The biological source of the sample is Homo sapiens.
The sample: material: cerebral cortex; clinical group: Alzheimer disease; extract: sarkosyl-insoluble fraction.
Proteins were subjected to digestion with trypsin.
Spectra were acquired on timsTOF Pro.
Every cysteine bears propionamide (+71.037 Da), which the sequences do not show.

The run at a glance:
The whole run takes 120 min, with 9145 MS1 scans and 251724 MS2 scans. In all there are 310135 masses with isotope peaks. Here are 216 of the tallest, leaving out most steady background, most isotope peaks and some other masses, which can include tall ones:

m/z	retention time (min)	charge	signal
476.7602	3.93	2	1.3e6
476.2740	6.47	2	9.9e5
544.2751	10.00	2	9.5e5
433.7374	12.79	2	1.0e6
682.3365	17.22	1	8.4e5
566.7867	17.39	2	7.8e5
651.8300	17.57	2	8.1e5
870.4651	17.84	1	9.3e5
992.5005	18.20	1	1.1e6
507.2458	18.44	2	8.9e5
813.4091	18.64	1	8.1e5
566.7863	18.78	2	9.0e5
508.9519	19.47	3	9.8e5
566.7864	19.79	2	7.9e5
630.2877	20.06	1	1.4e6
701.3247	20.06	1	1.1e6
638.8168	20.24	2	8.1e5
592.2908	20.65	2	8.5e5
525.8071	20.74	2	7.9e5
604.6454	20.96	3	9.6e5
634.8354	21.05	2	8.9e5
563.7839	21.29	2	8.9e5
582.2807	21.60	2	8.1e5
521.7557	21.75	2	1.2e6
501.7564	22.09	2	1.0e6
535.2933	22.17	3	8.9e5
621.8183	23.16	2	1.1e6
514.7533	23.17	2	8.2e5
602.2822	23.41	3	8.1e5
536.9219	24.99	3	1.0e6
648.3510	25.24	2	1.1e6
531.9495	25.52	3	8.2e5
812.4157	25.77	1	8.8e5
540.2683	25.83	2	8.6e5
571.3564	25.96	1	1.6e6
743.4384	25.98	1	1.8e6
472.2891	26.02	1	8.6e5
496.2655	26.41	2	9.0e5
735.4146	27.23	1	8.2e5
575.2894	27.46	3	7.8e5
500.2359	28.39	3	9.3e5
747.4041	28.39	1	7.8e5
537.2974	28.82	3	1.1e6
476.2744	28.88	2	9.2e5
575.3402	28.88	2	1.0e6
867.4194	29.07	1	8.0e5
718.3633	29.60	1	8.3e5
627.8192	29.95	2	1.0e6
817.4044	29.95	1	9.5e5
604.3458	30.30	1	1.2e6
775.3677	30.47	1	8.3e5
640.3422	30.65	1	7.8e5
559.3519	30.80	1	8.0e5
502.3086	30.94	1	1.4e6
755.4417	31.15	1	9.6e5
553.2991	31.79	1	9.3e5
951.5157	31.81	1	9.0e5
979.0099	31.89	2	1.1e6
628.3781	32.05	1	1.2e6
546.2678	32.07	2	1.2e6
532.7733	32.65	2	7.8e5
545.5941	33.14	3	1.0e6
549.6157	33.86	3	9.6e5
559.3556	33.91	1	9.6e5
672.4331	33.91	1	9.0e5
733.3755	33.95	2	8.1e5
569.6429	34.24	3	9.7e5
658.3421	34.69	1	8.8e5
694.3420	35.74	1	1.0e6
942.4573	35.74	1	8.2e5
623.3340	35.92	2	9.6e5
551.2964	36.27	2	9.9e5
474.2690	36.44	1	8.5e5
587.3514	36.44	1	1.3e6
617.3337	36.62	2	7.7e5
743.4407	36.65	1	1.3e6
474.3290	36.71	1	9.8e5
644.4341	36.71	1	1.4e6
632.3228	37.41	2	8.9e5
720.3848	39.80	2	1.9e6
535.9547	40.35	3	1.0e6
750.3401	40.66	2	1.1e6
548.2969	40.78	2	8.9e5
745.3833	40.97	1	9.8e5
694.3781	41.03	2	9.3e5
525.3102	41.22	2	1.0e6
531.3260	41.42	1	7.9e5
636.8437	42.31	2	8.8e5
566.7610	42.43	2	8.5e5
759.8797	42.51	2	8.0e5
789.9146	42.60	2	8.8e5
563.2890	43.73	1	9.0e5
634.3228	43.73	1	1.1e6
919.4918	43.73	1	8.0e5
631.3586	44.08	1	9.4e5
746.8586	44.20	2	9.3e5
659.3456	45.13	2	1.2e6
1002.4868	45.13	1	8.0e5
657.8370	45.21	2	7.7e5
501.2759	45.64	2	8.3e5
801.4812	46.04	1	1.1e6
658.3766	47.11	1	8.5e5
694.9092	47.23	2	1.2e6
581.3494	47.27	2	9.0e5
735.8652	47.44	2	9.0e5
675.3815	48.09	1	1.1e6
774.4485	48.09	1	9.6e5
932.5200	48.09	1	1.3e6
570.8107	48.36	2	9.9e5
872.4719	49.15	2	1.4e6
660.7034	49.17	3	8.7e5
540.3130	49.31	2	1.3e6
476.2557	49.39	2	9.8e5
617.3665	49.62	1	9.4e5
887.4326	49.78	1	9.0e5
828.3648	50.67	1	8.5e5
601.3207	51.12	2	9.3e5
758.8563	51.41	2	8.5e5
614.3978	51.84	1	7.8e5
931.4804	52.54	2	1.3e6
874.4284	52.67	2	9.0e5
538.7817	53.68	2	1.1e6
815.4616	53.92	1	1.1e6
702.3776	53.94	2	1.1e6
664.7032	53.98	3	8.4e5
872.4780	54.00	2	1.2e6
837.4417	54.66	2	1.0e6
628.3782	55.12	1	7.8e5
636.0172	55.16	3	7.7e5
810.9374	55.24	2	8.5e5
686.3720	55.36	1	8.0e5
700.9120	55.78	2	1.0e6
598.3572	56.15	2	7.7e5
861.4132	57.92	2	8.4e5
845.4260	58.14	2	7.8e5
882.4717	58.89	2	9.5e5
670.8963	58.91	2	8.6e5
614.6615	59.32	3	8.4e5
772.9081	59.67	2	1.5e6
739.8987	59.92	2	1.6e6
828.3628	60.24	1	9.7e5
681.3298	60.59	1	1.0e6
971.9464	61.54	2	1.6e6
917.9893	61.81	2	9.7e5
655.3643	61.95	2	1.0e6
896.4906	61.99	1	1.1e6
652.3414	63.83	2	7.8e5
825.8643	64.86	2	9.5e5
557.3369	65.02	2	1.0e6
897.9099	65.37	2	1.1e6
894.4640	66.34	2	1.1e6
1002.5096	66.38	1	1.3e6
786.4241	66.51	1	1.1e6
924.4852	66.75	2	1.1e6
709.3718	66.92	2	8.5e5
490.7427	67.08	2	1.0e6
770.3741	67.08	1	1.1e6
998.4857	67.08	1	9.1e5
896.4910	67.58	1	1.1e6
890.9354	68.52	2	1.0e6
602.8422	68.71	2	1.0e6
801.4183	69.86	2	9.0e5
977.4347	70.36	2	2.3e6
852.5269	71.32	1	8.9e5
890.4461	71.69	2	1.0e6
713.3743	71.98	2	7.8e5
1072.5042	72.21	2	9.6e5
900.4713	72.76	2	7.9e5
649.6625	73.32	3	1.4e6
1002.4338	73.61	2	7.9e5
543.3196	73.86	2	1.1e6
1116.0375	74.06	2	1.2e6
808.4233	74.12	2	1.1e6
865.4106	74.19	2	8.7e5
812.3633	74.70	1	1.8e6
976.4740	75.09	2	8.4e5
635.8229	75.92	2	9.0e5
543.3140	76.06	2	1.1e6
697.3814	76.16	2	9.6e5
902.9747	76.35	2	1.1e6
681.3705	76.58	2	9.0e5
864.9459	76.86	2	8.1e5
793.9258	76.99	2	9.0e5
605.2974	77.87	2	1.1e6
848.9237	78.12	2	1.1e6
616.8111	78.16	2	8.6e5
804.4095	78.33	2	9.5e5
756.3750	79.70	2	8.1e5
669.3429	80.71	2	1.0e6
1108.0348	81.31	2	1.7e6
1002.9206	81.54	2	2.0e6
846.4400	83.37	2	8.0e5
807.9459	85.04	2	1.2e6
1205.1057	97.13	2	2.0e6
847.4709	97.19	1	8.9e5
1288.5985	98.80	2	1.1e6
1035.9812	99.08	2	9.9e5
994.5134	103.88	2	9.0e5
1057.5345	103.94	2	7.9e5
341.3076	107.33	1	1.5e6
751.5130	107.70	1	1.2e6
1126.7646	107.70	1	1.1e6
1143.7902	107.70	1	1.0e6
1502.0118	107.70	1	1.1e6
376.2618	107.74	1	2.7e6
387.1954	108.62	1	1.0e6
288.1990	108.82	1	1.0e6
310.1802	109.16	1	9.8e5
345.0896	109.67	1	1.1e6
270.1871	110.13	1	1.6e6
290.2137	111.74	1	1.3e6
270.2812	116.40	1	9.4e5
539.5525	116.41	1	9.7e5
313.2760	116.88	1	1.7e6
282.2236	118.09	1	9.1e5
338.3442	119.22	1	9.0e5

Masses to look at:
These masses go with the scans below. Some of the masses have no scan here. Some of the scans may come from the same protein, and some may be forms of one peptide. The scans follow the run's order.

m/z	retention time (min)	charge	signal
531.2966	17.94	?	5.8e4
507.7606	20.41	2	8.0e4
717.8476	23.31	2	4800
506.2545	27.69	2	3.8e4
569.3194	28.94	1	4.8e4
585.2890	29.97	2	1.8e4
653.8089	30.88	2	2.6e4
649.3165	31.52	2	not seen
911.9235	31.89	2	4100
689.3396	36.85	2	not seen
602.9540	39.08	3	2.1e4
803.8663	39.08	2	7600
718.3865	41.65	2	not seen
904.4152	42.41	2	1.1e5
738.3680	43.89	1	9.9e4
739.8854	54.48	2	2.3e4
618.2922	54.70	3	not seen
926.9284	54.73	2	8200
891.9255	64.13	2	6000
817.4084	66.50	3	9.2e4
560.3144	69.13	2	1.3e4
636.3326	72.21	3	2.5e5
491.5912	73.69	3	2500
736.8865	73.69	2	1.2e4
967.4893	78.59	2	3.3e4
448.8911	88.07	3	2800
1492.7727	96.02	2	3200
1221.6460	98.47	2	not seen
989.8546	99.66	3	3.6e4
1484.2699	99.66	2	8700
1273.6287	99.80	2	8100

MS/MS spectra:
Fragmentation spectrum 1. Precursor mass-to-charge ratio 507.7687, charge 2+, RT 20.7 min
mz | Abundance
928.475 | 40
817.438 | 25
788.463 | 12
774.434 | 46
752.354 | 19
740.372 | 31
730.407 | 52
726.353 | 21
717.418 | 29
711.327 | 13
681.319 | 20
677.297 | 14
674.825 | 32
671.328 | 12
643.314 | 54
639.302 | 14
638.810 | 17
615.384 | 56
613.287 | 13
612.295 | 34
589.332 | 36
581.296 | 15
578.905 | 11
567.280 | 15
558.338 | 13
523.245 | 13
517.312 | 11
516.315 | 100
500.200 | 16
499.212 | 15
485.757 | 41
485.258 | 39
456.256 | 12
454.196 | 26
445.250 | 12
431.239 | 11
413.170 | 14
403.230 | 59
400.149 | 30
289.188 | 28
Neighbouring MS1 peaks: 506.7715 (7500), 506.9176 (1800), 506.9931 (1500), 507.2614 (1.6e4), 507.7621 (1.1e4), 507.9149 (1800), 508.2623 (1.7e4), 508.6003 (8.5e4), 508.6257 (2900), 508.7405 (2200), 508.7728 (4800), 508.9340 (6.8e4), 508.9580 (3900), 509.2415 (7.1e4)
Possible sequences:
- NT[-18.0106]SDVINAAK (85%)
Peak annotations:
mz,ion
289.19,y3+
403.23,y4+
516.32,y5+
615.38,y6+
730.41,y7+
817.44,y8+
400.15,b4+
499.21,b5+
612.30,b6+
726.35,b7+

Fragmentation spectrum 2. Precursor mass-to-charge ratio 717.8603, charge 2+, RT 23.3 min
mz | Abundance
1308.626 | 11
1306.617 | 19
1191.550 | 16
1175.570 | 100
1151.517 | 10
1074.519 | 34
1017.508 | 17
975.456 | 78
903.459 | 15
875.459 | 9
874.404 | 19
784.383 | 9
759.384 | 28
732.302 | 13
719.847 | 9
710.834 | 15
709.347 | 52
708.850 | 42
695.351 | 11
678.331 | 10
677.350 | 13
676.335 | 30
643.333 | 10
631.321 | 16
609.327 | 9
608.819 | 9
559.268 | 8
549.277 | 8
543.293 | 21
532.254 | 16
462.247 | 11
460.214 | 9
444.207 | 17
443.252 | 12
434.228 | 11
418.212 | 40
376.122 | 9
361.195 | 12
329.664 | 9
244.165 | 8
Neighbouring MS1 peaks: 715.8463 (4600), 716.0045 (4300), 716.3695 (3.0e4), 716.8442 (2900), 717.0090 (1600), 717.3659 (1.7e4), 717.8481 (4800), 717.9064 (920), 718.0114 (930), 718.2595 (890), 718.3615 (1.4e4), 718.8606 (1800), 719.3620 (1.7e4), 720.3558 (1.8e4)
Possible sequences:
- KMTVTDQVNCPK (99%)
Peak annotations:
mz,ion
244.17,y2+
418.21,y3+
532.25,y4+
631.32,y5+
759.38,y6+
874.40,y7+
975.46,y8+
1074.52,y9+
1175.57,y10+
1306.62,y11+
361.20,b3+
676.34,b6+
903.46,b8+
1017.51,b9+
1191.55,b10+
543.29,b5-H2O+
329.66,b6-H2O++
708.85,parent-H2O++
709.35,parent-NH3++
444.21,int(VTDQ)

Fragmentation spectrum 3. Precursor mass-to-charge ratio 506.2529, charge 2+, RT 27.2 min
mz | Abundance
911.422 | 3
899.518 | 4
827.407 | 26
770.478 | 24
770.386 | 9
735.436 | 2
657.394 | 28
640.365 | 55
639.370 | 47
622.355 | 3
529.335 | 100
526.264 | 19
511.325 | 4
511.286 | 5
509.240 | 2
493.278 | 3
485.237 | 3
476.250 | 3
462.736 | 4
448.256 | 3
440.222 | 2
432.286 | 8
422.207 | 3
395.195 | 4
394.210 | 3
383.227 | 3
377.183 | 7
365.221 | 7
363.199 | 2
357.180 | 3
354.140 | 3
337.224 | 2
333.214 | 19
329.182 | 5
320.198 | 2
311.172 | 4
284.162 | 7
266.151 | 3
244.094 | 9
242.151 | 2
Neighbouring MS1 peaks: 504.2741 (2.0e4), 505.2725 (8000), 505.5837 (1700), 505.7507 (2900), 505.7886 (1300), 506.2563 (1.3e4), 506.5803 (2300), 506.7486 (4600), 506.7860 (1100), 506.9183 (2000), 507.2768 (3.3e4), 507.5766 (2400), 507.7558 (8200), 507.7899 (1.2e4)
Possible sequences:
- SPGMIYSTR (99%)
Peak annotations:
mz,ion
363.20,y3+
526.26,y4+
770.39,y6+
827.41,y7+
462.74,y8++
509.24,y4-NH3+
311.17,y5-H2O++
377.18,y6-NH3++

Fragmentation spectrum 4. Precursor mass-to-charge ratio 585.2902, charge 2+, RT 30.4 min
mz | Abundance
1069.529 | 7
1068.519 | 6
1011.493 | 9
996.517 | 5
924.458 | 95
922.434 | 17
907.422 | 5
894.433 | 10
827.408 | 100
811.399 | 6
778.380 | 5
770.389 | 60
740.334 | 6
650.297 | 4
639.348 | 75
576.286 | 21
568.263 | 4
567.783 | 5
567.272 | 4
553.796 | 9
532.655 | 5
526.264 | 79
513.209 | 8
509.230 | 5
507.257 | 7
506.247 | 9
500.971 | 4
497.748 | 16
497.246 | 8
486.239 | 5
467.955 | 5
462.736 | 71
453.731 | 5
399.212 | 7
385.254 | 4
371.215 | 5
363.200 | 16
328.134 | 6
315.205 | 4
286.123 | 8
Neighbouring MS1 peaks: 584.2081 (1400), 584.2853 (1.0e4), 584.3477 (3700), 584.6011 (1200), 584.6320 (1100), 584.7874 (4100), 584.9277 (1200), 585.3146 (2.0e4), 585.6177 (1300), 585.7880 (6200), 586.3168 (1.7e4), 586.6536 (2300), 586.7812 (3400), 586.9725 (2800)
Compared with scan 3, the neutral mass is about 158.07 Da heavier. The peaks in common include scan 3's y3+, y4+, y6+, y7+ and y8++.
Possible sequences:
- TGSPGMIYSTR (99%)
Peak annotations:
mz,ion
363.20,y3+
526.26,y4+
639.35,y5+
770.39,y6+
827.41,y7+
924.46,y8+
462.74,y8++
1011.49,y9+
506.25,y9++
1068.52,y10+
509.23,y4-NH3+
453.73,y8-H2O++
497.25,y9-H2O++
513.21,b6-H2O+
576.29,parent-H2O++
286.12,int(PGM)
1069.53,y10+ isotope

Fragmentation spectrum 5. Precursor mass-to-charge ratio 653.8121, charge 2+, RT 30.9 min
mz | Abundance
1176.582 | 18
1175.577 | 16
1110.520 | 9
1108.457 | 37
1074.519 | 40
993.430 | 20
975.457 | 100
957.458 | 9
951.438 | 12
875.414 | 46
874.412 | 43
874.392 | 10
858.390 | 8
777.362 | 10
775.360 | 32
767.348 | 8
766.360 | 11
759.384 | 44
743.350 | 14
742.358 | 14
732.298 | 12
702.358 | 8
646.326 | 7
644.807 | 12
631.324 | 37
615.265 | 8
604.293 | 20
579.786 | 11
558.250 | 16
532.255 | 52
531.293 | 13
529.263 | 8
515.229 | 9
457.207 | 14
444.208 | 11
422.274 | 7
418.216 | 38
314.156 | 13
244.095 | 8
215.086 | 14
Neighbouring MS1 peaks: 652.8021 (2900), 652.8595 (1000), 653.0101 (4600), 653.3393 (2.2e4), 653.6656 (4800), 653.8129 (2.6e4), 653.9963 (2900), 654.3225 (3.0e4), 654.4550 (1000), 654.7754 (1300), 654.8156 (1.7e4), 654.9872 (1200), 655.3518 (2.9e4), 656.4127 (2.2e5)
Against scan 2, this peptide measures about 128.10 Da lighter. Recurring here: that scan's y3+, y4+, y5+, y6+, y7+, y8+, y9+ and y10+. Moved by the same mass: scan 2's b8+ to 775.36 (b7+ here).
Possible sequences:
- MTVTDQVNCPK (99%)
Peak annotations:
mz,ion
418.22,y3+
532.26,y4+
631.32,y5+
759.38,y6+
874.41,y7+
975.46,y8+
1074.52,y9+
1175.58,y10+
775.36,b7+
515.23,y4-NH3+
742.36,y6-NH3+
957.46,y8-H2O+
579.79,y10-NH3++
215.09,b2-H2O+
314.16,b3-H2O+
644.81,parent-H2O++
244.10,int(DQ)
444.21,int(VTDQ)
457.21,int(DQVN)
875.41,y7+ isotope
1176.58,y10+ isotope

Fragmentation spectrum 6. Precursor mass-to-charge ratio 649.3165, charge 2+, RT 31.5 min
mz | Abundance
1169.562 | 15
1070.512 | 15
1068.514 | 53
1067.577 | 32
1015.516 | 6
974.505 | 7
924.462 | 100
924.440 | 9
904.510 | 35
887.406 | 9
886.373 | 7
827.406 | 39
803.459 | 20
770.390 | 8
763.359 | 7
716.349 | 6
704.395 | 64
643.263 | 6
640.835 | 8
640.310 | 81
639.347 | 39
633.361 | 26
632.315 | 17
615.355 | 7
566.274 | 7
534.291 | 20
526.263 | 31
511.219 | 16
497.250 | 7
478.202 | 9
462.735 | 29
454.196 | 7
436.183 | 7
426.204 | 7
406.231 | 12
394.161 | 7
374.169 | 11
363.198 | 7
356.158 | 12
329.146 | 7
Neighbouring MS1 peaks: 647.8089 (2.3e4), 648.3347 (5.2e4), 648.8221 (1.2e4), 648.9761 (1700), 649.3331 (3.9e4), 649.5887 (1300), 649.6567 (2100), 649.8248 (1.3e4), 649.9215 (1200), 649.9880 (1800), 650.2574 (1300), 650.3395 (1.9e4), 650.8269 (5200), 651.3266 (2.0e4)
Compared with scan 4, this peptide measures about 128.05 Da heavier. Recurring here: scan 4's y3+, y4+, y5+, y6+, y7+, y8+, y8++ and y10+.
Possible sequences:
- QTGSPGMIYSTR (99%)
Peak annotations:
mz,ion
363.20,y3+
526.26,y4+
639.35,y5+
770.39,y6+
827.41,y7+
924.46,y8+
462.74,y8++
1068.51,y10+
1169.56,y11+
374.17,b4+
497.25,y9-H2O++
356.16,b4-H2O+
454.20,b5-NH3+
511.22,b6-NH3+
640.31,parent-H2O++
Probably mixed in: TEYTVAVQTASK, charge 2, m/z 649.34; its peaks: b3+ 394.16, y4+ 406.23, y5+ 534.29, y6+ 633.36, y7+ 704.40, y8+ 803.46, y9+ 904.51, y10+ 1067.58

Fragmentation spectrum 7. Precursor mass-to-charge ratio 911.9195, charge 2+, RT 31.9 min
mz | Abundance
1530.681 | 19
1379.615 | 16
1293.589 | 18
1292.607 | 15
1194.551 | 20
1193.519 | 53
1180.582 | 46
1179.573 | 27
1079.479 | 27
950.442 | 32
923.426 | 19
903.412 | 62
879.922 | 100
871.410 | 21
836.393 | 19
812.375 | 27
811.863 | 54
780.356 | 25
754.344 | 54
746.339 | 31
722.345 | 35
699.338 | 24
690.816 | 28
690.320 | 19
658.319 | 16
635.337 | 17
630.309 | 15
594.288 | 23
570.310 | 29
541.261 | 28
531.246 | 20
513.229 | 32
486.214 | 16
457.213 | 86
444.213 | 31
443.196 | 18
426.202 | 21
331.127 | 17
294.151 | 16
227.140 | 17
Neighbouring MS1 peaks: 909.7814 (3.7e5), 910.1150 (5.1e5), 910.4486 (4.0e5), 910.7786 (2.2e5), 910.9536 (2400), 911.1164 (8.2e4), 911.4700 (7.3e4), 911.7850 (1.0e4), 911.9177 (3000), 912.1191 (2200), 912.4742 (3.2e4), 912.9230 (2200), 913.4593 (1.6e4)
Possible sequences:
- SLDGASVNENHEIYM[+15.9949]K (99%)
Peak annotations:
mz,ion
294.15,y2+
457.21,y3+
699.34,y5+
836.39,y6+
950.44,y7+
1079.48,y8+
1193.52,y9+
1292.61,y10+
1379.62,y11+
690.32,y11++
754.34,y13++
811.86,y14++
444.21,b5+
531.25,b6+
630.31,b7+
635.34,y5-CH4SO+
658.32,y11-CH4SO++
722.35,y13-CH4SO++
426.20,b5-H2O+
513.23,b6-H2O+
879.92,parent-CH4SO++
903.41,parent-NH3++
331.13,int(DGAS)
690.82,y11++ isotope

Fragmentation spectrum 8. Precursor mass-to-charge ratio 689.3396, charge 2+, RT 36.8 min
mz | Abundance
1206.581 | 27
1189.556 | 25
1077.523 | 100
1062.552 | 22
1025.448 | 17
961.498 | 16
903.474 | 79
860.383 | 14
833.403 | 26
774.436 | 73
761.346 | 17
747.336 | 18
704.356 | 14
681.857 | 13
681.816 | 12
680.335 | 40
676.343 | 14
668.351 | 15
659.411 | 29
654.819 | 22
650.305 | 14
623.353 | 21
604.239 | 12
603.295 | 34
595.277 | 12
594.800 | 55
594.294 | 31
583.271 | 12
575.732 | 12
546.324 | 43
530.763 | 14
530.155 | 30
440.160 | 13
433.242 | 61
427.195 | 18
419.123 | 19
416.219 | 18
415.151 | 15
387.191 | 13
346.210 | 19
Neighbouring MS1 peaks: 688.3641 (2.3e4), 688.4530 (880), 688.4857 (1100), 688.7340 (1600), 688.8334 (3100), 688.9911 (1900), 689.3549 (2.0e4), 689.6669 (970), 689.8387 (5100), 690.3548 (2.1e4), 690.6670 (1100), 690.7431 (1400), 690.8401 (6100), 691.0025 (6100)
Possible sequences:
- ATQCEDLLSQAK (99%)
Peak annotations:
mz,ion
346.21,y3+
433.24,y4+
546.32,y5+
659.41,y6+
774.44,y7+
903.47,y8+
1077.52,y9+
603.30,y10++
604.24,b5+
416.22,y4-NH3+
594.29,y10-H2O++
680.34,parent-H2O++
419.12,int(CED)

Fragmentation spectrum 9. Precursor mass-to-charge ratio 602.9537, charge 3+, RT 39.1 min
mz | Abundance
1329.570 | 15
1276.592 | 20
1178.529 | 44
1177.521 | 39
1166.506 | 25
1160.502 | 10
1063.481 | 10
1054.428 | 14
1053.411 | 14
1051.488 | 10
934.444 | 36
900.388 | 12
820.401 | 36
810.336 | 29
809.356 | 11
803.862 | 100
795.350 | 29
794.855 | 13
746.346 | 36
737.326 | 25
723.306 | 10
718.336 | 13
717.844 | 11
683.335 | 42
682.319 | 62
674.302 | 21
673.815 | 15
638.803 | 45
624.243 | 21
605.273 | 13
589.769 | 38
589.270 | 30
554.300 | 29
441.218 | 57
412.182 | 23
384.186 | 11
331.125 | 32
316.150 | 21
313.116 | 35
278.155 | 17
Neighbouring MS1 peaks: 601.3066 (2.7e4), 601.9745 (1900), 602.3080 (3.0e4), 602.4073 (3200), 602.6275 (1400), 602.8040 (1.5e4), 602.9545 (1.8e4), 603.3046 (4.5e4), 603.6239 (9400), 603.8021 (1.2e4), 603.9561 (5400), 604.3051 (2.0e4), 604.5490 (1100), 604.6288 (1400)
Against scan 7, the neutral mass is about 15.99 Da lighter. Moved by the same mass: scan 7's y3+ to 441.22, y6+ to 820.40, y7+ to 934.44, y8+ to 1063.48, y9+ to 1177.52.
Possible sequences:
- SLDGASVNENHEIYMK (99%)
Peak annotations:
mz,ion
278.16,y2+
441.22,y3+
554.30,y4+
683.34,y5+
820.40,y6+
934.44,y7+
1063.48,y8+
1177.52,y9+
589.27,y9++
1276.59,y10+
638.80,y10++
682.32,y11++
717.84,y12++
746.35,y13++
803.86,y14++
316.15,b3+
1160.50,y9-NH3+
673.82,y11-NH3++
794.86,y14-H2O++
795.35,y14-NH3++
331.13,int(DGAS)
589.77,y9++ isotope
1178.53,y9+ isotope

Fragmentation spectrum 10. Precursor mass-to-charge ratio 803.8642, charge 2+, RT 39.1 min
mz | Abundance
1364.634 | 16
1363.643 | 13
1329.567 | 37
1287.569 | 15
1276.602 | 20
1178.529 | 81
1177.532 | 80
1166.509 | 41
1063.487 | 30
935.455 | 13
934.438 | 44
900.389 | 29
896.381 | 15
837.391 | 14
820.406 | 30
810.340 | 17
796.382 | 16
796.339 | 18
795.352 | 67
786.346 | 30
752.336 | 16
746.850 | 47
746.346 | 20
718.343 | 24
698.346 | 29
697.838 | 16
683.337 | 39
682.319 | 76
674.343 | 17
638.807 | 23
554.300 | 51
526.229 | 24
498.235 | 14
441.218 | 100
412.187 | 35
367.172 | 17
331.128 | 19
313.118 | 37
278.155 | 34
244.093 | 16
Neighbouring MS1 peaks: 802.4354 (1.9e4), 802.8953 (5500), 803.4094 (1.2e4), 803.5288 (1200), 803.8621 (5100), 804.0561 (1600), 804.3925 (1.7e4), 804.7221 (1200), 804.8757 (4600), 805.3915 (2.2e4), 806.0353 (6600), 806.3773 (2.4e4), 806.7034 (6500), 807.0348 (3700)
Against scan 9, the neutral mass is about 200.13 Da lighter. The two peak together, so the shorter may have broken off the longer in the ion source. Recurring here: scan 9's y6+, y7+, y8+, y9+, y10+, y10++, y11++ and y13++.
Possible sequences:
- DGASVNENHEIYMK (99%)
Peak annotations:
mz,ion
278.16,y2+
441.22,y3+
554.30,y4+
683.34,y5+
820.41,y6+
934.44,y7+
1063.49,y8+
1177.53,y9+
1276.60,y10+
638.81,y10++
1363.64,y11+
682.32,y11++
746.35,y13++
244.09,b3+
331.13,b4+
1166.51,b11+
1329.57,b12+
313.12,b4-H2O+
412.19,b5-H2O+
526.23,b6-H2O+
795.35,parent-NH3++
1178.53,y9+ isotope

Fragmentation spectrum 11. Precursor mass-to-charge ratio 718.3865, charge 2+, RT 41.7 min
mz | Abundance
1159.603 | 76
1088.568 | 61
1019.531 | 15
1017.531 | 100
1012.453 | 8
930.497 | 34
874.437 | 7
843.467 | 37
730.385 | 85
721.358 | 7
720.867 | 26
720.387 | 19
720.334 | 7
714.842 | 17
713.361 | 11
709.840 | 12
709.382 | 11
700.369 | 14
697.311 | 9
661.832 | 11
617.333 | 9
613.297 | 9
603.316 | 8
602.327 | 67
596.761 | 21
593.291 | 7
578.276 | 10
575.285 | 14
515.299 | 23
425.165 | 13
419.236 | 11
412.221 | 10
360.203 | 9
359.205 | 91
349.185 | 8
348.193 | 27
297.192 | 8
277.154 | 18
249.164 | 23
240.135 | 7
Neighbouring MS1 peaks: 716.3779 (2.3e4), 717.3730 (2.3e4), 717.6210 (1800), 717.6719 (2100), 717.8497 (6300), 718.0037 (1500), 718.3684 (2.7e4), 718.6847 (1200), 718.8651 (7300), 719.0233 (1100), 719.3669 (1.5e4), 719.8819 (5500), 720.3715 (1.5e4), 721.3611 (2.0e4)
Possible sequences:
- IYAASSLQSGVPSR (99%)
Peak annotations:
mz,ion
359.21,y3+
515.30,y5+
602.33,y6+
730.39,y7+
843.47,y8+
930.50,y9+
1017.53,y10+
1088.57,y11+
1159.60,y12+
661.83,y13++
277.15,b2+
348.19,b3+
419.24,b4+
593.29,b6+
713.36,y7-NH3+
575.29,b6-H2O+
249.16,a2+
709.38,parent-H2O++

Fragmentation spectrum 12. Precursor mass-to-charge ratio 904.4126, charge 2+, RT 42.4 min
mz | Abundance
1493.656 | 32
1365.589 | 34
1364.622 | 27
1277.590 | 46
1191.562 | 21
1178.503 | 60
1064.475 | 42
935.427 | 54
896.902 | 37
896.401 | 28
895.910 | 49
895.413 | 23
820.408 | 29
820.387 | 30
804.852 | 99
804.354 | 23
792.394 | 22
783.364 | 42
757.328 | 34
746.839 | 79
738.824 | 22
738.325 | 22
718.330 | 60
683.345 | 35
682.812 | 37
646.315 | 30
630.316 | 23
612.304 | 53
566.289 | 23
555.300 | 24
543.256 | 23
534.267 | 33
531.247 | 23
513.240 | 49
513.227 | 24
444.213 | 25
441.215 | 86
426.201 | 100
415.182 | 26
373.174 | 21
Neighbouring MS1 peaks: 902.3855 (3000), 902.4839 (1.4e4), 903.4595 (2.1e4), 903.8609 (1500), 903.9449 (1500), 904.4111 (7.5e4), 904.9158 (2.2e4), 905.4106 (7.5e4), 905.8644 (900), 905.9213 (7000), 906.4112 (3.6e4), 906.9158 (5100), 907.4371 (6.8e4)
Against scan 9, the neutral mass is about 0.97 Da heavier. The peaks in common include that scan's y3+, y5+ and y6+. Shifted by that mass, divided by the ion's charge: that scan's y7+ to 935.43, y8+ to 1064.48, y9+ to 1178.50, y10+ to 1277.59, y11++ to 682.81.
Possible sequences:
- SLDGASVNEN[+0.9840]HEIYMK (99%)
Peak annotations:
mz,ion
441.22,y3+
683.35,y5+
820.41,y6+
935.43,y7+
1064.48,y8+
1178.50,y9+
1277.59,y10+
1364.62,y11+
682.81,y11++
718.33,y12++
746.84,y13++
804.35,y14++
373.17,b4+
444.21,b5+
531.25,b6+
630.32,b7+
738.33,y13-NH3++
426.20,b5-H2O+
513.23,b6-H2O+
612.30,b7-H2O+
757.33,b14-NH3++
895.41,parent-H2O++
895.91,parent-NH3++
543.26,int(HEIY)
738.82,y13-NH3++ isotope

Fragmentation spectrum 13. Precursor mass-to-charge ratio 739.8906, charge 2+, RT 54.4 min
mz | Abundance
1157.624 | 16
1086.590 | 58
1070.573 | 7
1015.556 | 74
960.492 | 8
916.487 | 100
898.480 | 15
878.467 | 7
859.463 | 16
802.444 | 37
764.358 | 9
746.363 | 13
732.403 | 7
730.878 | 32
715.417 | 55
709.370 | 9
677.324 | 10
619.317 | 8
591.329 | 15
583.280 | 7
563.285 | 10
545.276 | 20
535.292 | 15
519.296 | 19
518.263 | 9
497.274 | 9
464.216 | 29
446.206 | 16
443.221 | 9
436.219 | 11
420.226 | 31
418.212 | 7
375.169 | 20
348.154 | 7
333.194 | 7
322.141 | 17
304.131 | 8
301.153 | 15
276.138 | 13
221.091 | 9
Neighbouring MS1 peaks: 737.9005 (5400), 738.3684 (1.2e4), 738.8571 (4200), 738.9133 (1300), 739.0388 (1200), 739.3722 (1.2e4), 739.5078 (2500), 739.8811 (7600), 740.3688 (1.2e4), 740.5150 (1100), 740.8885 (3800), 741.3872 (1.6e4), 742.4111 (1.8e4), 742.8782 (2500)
Possible sequences:
- YGTAAVNSPVVSWK (99%)
Peak annotations:
mz,ion
333.19,y2+
420.23,y3+
519.30,y4+
715.42,y6+
802.44,y7+
916.49,y8+
1015.56,y9+
1086.59,y10+
1157.62,y11+
221.09,b2+
322.14,b3+
464.22,b5+
563.29,b6+
677.32,b7+
764.36,b8+
960.49,b10+
898.48,y8-H2O+
535.29,y10-NH3++
304.13,b3-H2O+
375.17,b4-H2O+
446.21,b5-H2O+
545.28,b6-H2O+
436.22,a5+
730.88,parent-H2O++
301.15,int(VNS)

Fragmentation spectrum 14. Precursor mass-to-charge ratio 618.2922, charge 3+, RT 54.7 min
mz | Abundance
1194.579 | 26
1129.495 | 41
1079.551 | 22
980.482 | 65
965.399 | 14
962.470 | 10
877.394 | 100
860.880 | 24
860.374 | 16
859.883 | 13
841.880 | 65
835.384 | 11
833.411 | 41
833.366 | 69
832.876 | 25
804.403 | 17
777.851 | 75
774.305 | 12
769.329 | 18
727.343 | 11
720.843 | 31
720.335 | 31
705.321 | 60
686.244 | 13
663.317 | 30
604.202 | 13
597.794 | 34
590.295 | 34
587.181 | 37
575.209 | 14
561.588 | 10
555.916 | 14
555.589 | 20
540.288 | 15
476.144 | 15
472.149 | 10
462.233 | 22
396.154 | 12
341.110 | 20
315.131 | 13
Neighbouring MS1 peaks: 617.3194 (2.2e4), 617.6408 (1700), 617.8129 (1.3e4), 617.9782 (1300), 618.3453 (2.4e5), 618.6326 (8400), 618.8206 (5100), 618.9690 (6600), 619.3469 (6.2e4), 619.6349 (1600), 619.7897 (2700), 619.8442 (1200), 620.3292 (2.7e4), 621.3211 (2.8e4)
Possible sequences:
- VAQDNMDVFKDQWEK (99%)
Peak annotations:
mz,ion
462.23,y3+
590.30,y4+
705.32,y5+
833.41,y6+
980.48,y7+
1079.55,y8+
540.29,y8++
1194.58,y9+
597.79,y9++
663.32,y10++
720.34,y11++
777.85,y12++
841.88,y13++
561.59,y13+++
877.39,y14++
774.31,b7+
962.47,y7-H2O+
769.33,y12-NH3++
832.88,y13-H2O++
833.37,y13-NH3++
315.13,int(AQD)
476.14,int(DNMD)
720.84,y11++ isotope

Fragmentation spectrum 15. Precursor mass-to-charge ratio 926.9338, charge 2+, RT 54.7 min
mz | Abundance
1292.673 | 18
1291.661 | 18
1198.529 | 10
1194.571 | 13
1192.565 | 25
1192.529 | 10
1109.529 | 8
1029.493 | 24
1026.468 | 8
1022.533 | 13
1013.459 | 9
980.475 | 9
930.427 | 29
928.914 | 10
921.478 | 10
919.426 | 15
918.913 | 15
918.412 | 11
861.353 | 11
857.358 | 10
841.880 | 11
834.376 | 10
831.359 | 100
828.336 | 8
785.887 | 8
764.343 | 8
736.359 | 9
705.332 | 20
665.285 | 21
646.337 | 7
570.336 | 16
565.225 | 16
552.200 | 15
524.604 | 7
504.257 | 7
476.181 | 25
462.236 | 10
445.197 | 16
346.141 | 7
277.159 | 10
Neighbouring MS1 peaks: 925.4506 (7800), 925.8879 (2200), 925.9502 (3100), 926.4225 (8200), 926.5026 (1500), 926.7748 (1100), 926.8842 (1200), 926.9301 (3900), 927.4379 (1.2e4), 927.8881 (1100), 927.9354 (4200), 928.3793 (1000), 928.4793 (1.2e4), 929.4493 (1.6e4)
Same neutral mass as scan 14, in a different charge state and at about the same time. The peaks in common include scan 14's y3+, y5+, y7+, y9+ and y13++.
Possible sequences:
- VAQDNMDVFKDQWEK (90%)
Peak annotations:
mz,ion
462.24,y3+
705.33,y5+
980.48,y7+
1194.57,y9+
841.88,y13++
918.41,parent-NH3++
918.91,parent-NH3++ isotope

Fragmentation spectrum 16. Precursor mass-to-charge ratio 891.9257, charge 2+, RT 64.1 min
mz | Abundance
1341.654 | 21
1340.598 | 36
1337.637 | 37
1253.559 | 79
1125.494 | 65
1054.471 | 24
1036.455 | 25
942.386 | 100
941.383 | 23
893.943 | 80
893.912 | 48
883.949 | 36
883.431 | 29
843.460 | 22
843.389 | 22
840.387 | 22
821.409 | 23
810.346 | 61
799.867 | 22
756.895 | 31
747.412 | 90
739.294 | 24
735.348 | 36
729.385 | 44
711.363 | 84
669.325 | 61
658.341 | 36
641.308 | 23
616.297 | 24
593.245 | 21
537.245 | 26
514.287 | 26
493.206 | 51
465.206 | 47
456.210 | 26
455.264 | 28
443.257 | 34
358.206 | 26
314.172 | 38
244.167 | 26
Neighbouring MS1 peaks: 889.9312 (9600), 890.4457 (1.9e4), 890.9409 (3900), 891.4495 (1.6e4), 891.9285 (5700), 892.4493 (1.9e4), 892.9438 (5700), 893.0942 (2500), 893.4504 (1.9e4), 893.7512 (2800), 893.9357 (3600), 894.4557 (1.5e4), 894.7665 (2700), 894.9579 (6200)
Possible sequences:
- ESIISGAALMADSSCTR (99%)
Peak annotations:
mz,ion
537.25,y4+
739.29,y6+
810.35,y7+
941.38,y8+
1054.47,y9+
1125.49,y10+
1253.56,y12+
1340.60,y13+
443.26,b4+
658.34,b7+
729.39,b8+
1036.46,y9-H2O+
711.36,b8-H2O+

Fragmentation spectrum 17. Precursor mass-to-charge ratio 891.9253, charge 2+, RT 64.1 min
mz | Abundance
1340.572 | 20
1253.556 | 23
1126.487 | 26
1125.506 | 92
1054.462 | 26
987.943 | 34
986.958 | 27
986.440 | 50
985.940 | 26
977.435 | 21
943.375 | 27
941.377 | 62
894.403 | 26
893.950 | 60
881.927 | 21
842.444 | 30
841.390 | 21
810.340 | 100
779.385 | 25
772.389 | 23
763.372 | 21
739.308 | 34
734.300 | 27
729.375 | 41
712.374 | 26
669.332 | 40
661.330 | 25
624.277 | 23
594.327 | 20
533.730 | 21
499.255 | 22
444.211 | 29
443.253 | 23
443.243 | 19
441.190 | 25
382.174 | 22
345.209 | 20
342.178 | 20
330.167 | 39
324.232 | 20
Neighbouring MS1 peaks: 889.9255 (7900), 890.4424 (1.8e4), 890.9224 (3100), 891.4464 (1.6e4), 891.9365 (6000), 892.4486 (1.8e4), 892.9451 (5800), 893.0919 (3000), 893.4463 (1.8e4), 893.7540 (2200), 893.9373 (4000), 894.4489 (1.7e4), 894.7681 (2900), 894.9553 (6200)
Same precursor as scan 16 and at about the same time. Recurring here: scan 16's b8+, y6+, y7+, y8+, y9+, y10+, y12+ and y13+.
Possible sequences:
- ESIISGAALMADSSCTR (98%)
Peak annotations:
mz,ion
624.28,y5+
739.31,y6+
810.34,y7+
941.38,y8+
1054.46,y9+
1125.51,y10+
1253.56,y12+
1340.57,y13+
330.17,b3+
443.25,b4+
729.38,b8+

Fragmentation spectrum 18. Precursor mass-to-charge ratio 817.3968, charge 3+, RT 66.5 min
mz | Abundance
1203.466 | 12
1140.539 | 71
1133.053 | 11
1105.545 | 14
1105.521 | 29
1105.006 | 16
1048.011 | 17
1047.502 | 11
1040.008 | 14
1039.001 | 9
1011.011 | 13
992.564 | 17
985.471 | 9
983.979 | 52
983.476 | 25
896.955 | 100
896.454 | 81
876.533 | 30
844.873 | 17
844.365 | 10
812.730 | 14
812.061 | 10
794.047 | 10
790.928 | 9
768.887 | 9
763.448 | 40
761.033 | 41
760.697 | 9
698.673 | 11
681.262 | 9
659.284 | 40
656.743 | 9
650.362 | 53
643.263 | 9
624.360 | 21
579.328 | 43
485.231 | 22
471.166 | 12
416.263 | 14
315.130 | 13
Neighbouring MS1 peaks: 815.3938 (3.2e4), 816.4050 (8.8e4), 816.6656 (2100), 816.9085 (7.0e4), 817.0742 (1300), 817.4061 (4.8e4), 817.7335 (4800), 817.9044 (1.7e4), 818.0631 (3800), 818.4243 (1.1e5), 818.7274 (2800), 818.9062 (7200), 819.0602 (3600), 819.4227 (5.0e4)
Possible sequences:
- AVADQCPDSACKQDLLAYLQR (99%)
Peak annotations:
mz,ion
416.26,y3+
579.33,y4+
650.36,y5+
763.45,y6+
876.53,y7+
624.36,y10++
896.45,y15++
983.48,y16++
1047.50,y17++
1105.01,y18++
1140.54,y19++
760.70,y19+++
485.23,b5+
659.28,b6+
1203.47,b11+
844.37,b15++
1039.00,y17-NH3++
315.13,int(ADQ)
844.87,b15++ isotope
896.96,y15++ isotope
983.98,y16++ isotope
1048.01,y17++ isotope

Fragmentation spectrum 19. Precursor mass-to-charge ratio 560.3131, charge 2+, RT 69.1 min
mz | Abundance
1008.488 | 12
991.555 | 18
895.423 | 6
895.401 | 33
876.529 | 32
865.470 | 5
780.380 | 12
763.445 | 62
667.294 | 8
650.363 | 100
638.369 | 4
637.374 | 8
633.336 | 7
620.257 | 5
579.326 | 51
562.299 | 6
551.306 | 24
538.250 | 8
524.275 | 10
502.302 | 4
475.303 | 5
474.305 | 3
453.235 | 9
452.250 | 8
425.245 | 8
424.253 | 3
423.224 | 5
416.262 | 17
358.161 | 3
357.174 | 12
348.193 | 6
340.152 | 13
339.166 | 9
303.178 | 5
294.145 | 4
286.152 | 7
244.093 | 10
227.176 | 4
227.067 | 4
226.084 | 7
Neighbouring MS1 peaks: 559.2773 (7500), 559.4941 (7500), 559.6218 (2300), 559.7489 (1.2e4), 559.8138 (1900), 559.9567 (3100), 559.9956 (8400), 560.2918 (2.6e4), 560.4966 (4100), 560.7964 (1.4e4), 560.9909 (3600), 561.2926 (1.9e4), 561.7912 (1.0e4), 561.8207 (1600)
Against scan 18, the neutral mass is about 1330.56 Da lighter. Recurring here: scan 18's y3+, y4+, y5+, y6+ and y7+.
Possible sequences:
- QDLLAYLQR (99%)
Peak annotations:
mz,ion
303.18,y2+
416.26,y3+
579.33,y4+
650.36,y5+
763.45,y6+
876.53,y7+
991.56,y8+
244.09,b2+
357.17,b3+
286.15,y2-NH3+
562.30,y4-NH3+
633.34,y5-NH3+
226.08,b2-H2O+
227.07,b2-NH3+
339.17,b3-H2O+
340.15,b3-NH3+
452.25,b4-H2O+
453.24,b4-NH3+
524.28,b5-NH3+
551.31,parent-H2O++
227.18,int(LL)
348.19,int(LAY)

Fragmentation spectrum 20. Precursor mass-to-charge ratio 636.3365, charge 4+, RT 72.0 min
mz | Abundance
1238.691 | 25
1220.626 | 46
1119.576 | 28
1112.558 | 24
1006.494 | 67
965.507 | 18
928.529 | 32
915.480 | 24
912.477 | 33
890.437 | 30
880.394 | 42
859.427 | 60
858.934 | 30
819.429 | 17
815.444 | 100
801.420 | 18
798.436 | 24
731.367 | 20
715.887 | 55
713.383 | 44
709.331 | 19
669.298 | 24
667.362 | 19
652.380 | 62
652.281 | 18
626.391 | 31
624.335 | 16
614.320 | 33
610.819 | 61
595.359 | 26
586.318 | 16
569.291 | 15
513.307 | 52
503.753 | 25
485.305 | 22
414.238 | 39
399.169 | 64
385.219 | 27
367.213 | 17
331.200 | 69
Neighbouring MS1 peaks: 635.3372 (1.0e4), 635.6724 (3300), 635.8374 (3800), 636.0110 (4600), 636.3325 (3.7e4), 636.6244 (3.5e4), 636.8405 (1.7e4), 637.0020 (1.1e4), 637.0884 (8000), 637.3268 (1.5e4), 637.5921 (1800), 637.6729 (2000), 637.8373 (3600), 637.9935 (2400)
Possible sequences:
- YINGLDPEPLPLMDLCRRSIR (60%)
Peak annotations:
mz,ion
1220.63,y9+
610.82,y9++
667.36,y10++
715.89,y11++
1112.56,b10+
1006.49,b17++
Probably mixed in: VGNPWDPNVLYGPLHTK, charge 3, m/z 636.33; its peaks: y3+ 385.22, y6+ 652.38, b6+ 669.30, y7+ 815.44, b8+ 880.39, y11+ 1238.69

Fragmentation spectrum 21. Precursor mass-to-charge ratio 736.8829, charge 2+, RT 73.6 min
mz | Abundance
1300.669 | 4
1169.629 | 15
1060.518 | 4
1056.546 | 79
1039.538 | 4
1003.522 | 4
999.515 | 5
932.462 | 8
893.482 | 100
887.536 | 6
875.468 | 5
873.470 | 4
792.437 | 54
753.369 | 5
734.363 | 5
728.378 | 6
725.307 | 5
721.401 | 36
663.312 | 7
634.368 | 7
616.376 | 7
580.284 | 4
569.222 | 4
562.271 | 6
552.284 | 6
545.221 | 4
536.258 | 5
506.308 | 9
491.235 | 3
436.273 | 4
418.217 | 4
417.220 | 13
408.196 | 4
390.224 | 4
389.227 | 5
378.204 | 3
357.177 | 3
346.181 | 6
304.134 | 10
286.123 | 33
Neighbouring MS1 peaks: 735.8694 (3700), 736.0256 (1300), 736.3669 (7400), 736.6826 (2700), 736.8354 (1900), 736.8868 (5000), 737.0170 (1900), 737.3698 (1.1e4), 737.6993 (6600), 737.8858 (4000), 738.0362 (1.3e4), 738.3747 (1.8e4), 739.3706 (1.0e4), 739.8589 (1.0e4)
Possible sequences:
- ATMLYTASQAFLR (99%)
Peak annotations:
mz,ion
506.31,y4+
634.37,y5+
721.40,y6+
792.44,y7+
893.48,y8+
1056.55,y9+
1169.63,y10+
1300.67,y11+
304.13,b3+
417.22,b4+
580.28,b5+
875.47,y8-H2O+
286.12,b3-H2O+
562.27,b5-H2O+
663.31,b6-H2O+
734.36,b7-H2O+
552.28,a5+
728.38,parent-NH3++
346.18,int(TML)
378.20,int(LYT)
408.20,int(MLY)

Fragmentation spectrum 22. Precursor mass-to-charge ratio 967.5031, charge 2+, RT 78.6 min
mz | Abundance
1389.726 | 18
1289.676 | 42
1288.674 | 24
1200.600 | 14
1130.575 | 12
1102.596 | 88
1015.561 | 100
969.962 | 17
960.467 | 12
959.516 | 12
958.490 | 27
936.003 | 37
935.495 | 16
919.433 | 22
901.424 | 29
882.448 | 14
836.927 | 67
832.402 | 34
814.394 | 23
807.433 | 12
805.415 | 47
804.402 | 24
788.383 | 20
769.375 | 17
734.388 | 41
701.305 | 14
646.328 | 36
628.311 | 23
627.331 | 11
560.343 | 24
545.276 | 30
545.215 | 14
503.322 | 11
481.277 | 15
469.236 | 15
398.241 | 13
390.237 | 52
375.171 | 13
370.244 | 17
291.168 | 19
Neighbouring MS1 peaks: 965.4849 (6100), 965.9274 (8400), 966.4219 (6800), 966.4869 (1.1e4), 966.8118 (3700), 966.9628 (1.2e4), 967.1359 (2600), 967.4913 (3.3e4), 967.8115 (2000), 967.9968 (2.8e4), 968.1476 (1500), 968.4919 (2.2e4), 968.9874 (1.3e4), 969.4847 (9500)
Possible sequences:
- IGVGAM[+15.9949]TWSPLACGIVSGK (99%)
Peak annotations:
mz,ion
291.17,y3+
390.24,y4+
503.32,y5+
560.34,y6+
734.39,y7+
805.42,y8+
1015.56,y10+
1102.60,y11+
1288.67,y12+
1389.73,y13+
804.40,y15++
882.45,y17++
398.24,b5+
545.28,b6+
646.33,b7+
832.40,b8+
919.43,b9+
1200.60,b12+
481.28,b6-CH4SO+
628.31,b7-H2O+
814.39,b8-H2O+
901.42,b9-H2O+
370.24,a5+
935.50,parent-CH4SO++
958.49,parent-H2O++
375.17,int(VGAM[+15.9949])

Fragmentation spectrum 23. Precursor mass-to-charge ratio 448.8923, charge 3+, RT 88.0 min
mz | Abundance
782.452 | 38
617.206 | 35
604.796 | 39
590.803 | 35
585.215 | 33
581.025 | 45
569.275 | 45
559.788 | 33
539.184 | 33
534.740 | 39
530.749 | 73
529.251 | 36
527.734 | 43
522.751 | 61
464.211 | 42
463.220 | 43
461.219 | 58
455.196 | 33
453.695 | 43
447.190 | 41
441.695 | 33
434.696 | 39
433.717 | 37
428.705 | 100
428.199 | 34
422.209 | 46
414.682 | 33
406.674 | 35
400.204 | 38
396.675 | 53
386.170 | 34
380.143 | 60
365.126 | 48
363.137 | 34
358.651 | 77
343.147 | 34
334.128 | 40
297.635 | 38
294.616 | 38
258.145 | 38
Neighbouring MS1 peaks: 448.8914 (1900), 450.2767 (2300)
Possible sequences: unassigned

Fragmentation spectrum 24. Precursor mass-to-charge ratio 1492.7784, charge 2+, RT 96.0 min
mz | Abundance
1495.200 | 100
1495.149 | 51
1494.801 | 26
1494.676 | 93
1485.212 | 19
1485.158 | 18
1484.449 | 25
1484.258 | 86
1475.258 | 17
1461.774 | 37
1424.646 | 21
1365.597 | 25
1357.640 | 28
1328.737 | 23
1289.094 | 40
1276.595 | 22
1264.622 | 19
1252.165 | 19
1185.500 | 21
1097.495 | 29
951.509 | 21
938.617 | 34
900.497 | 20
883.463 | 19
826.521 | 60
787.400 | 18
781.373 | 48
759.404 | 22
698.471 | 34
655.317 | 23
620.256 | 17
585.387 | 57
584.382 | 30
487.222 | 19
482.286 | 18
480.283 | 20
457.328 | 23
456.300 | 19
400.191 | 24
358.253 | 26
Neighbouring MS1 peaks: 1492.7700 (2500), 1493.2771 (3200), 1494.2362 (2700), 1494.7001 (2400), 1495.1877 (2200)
Possible sequences: not identified

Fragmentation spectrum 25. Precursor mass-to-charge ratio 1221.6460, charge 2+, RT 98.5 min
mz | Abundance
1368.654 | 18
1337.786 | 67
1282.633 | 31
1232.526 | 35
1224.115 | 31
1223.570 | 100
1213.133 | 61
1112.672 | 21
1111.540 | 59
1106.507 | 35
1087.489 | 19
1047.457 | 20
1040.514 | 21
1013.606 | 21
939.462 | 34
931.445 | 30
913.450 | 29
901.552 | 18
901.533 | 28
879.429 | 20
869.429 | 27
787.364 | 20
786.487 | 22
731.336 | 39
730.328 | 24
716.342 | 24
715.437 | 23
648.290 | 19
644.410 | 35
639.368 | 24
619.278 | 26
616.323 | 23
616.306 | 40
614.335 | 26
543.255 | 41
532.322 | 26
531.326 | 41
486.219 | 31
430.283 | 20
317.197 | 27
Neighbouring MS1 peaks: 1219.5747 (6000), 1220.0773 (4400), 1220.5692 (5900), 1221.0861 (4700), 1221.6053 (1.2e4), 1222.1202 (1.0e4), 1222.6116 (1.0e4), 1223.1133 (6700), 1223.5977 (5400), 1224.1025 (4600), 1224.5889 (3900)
Possible sequences:
- MAATQIDSLCPQVINAALTLAAR (99%)
Peak annotations:
mz,ion
317.20,y3+
430.28,y4+
531.33,y5+
644.41,y6+
715.44,y7+
786.49,y8+
1013.61,y10+
1112.67,y11+
1337.79,y13+
616.31,b6+
731.34,b7+
931.45,b9+
913.45,b9-H2O+
1087.49,b10-H2O+
1213.13,parent-NH3++

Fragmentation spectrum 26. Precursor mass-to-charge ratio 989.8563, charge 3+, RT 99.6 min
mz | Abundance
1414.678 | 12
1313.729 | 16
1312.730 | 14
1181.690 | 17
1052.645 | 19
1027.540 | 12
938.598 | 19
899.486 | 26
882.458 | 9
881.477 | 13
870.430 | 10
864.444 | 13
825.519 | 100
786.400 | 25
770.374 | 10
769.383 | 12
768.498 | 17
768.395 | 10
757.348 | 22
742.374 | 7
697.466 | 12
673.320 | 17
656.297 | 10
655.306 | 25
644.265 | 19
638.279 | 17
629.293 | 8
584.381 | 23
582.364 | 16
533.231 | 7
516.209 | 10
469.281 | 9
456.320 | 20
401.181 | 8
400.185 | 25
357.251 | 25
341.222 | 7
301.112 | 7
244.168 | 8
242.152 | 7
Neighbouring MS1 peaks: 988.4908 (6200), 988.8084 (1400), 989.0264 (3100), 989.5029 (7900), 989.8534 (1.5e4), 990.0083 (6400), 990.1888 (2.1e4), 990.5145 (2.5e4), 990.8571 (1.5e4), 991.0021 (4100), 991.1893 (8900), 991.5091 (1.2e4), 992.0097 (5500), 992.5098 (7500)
Possible sequences:
- NEGVSSVLLGASNADQLMENIGAIQVLPK (99%)
Peak annotations:
mz,ion
244.17,y2+
357.25,y3+
456.32,y4+
584.38,y5+
697.47,y6+
768.50,y7+
825.52,y8+
938.60,y9+
1052.65,y10+
1181.69,y11+
1312.73,y12+
301.11,b3+
400.19,b4+
673.32,b7+
786.40,b8+
899.49,b9+
1027.54,b11+
1414.68,b15+
655.31,b7-H2O+
656.30,b7-NH3+
768.40,b8-H2O+
769.38,b8-NH3+
881.48,b9-H2O+
882.46,b9-NH3+
242.15,int(QL)
1313.73,y12+ isotope

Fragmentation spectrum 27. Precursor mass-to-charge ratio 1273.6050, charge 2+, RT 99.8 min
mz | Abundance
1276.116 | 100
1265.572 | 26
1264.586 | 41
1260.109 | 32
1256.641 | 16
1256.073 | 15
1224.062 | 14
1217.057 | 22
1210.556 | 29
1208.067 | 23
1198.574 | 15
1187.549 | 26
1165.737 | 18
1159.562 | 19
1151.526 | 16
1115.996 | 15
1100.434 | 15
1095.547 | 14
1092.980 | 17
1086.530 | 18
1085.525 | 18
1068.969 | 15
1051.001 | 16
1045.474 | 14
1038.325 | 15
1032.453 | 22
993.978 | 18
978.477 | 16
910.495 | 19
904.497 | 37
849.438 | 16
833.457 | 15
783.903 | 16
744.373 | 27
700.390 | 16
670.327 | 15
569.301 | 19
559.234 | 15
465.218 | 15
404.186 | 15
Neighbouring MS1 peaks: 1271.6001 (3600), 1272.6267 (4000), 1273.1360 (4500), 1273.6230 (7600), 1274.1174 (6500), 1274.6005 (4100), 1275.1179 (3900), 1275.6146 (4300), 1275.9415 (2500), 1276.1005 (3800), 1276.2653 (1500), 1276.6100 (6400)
Possible sequences: no confident match

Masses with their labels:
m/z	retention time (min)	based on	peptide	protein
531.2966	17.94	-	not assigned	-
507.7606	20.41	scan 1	NT[-18.0106]SDVINAAK	CTNNA2
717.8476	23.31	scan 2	KMTVTDQVNCPK	APOD
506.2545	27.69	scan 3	SPGMIYSTR	KCNAB2
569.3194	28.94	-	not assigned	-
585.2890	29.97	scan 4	TGSPGMIYSTR	KCNAB2
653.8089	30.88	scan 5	MTVTDQVNCPK	APOD
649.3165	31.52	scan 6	QTGSPGMIYSTR	KCNAB2
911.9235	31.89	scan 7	SLDGASVNENHEIYM[+15.9949]K	EPB41L3 (or a close relative)
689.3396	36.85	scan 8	ATQCEDLLSQAK	ASAP1
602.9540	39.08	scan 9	SLDGASVNENHEIYMK	EPB41L3 (or a close relative)
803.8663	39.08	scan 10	DGASVNENHEIYMK	EPB41L3 (or a close relative)
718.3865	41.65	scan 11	IYAASSLQSGVPSR	IGKV1-6 (or a close relative)
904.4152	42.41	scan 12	SLDGASVNEN[+0.9840]HEIYMK	EPB41L3 (or a close relative)
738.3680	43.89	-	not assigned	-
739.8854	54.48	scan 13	YGTAAVNSPVVSWK	CTNNA2
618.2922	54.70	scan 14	VAQDNMDVFKDQWEK	CTNNA2
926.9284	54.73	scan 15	VAQDNMDVFKDQWEK	CTNNA2
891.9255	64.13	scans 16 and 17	ESIISGAALMADSSCTR	CTNNA2 (or a close relative)
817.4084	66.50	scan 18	AVADQCPDSACKQDLLAYLQR	CTNNA2
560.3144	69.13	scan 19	QDLLAYLQR	CTNNA2 (or a close relative)
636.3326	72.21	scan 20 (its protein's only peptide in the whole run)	YINGLDPEPLPLMDLCRRSIR (uncertain)	SPSB4, if the peptide is right (rests on one peptide)
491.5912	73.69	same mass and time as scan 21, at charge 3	ATMLYTASQAFLR	CTNNA2
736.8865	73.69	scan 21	ATMLYTASQAFLR	CTNNA2
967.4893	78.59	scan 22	IGVGAM[+15.9949]TWSPLACGIVSGK	KCNAB2
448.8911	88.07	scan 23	not assigned	-
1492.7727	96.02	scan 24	not assigned	-
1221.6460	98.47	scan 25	MAATQIDSLCPQVINAALTLAAR	CTNNA2
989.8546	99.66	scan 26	NEGVSSVLLGASNADQLMENIGAIQVLPK	KCNAB2
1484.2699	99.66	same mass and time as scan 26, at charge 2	NEGVSSVLLGASNADQLMENIGAIQVLPK	KCNAB2
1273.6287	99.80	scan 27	not assigned	-

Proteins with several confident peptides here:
- Scans 1, 13, 14, 15, 16, 17, 18, 19, 21 and 25: 8 peptides of Catenin alpha-2 (CTNNA2, P26232). These scans cover residues 217-229, 308-324, 450-472, 477-491, 737-746, 761-781 and 894-907 of its 953 residues. 2 of the peptides could also come from a close relative.
- Scans 2 and 5: 2 peptides of Apolipoprotein D (APOD, P05090). These scans cover residues 176-187 of its 189 residues.
- Scans 3, 4, 6, 22 and 26: 5 peptides of Voltage-gated potassium channel subunit beta-2 (KCNAB2, Q13303). These scans cover residues 17-28, 236-254 and 314-342 of its 367 residues.
- Scans 7, 9, 10 and 12: 2 peptides of Isoform 4 of Band 4.1-like protein 3 (EPB41L3, Q9Y2J2-4). These scans cover residues 443-458 of its 883 residues. Each could also come from a close relative.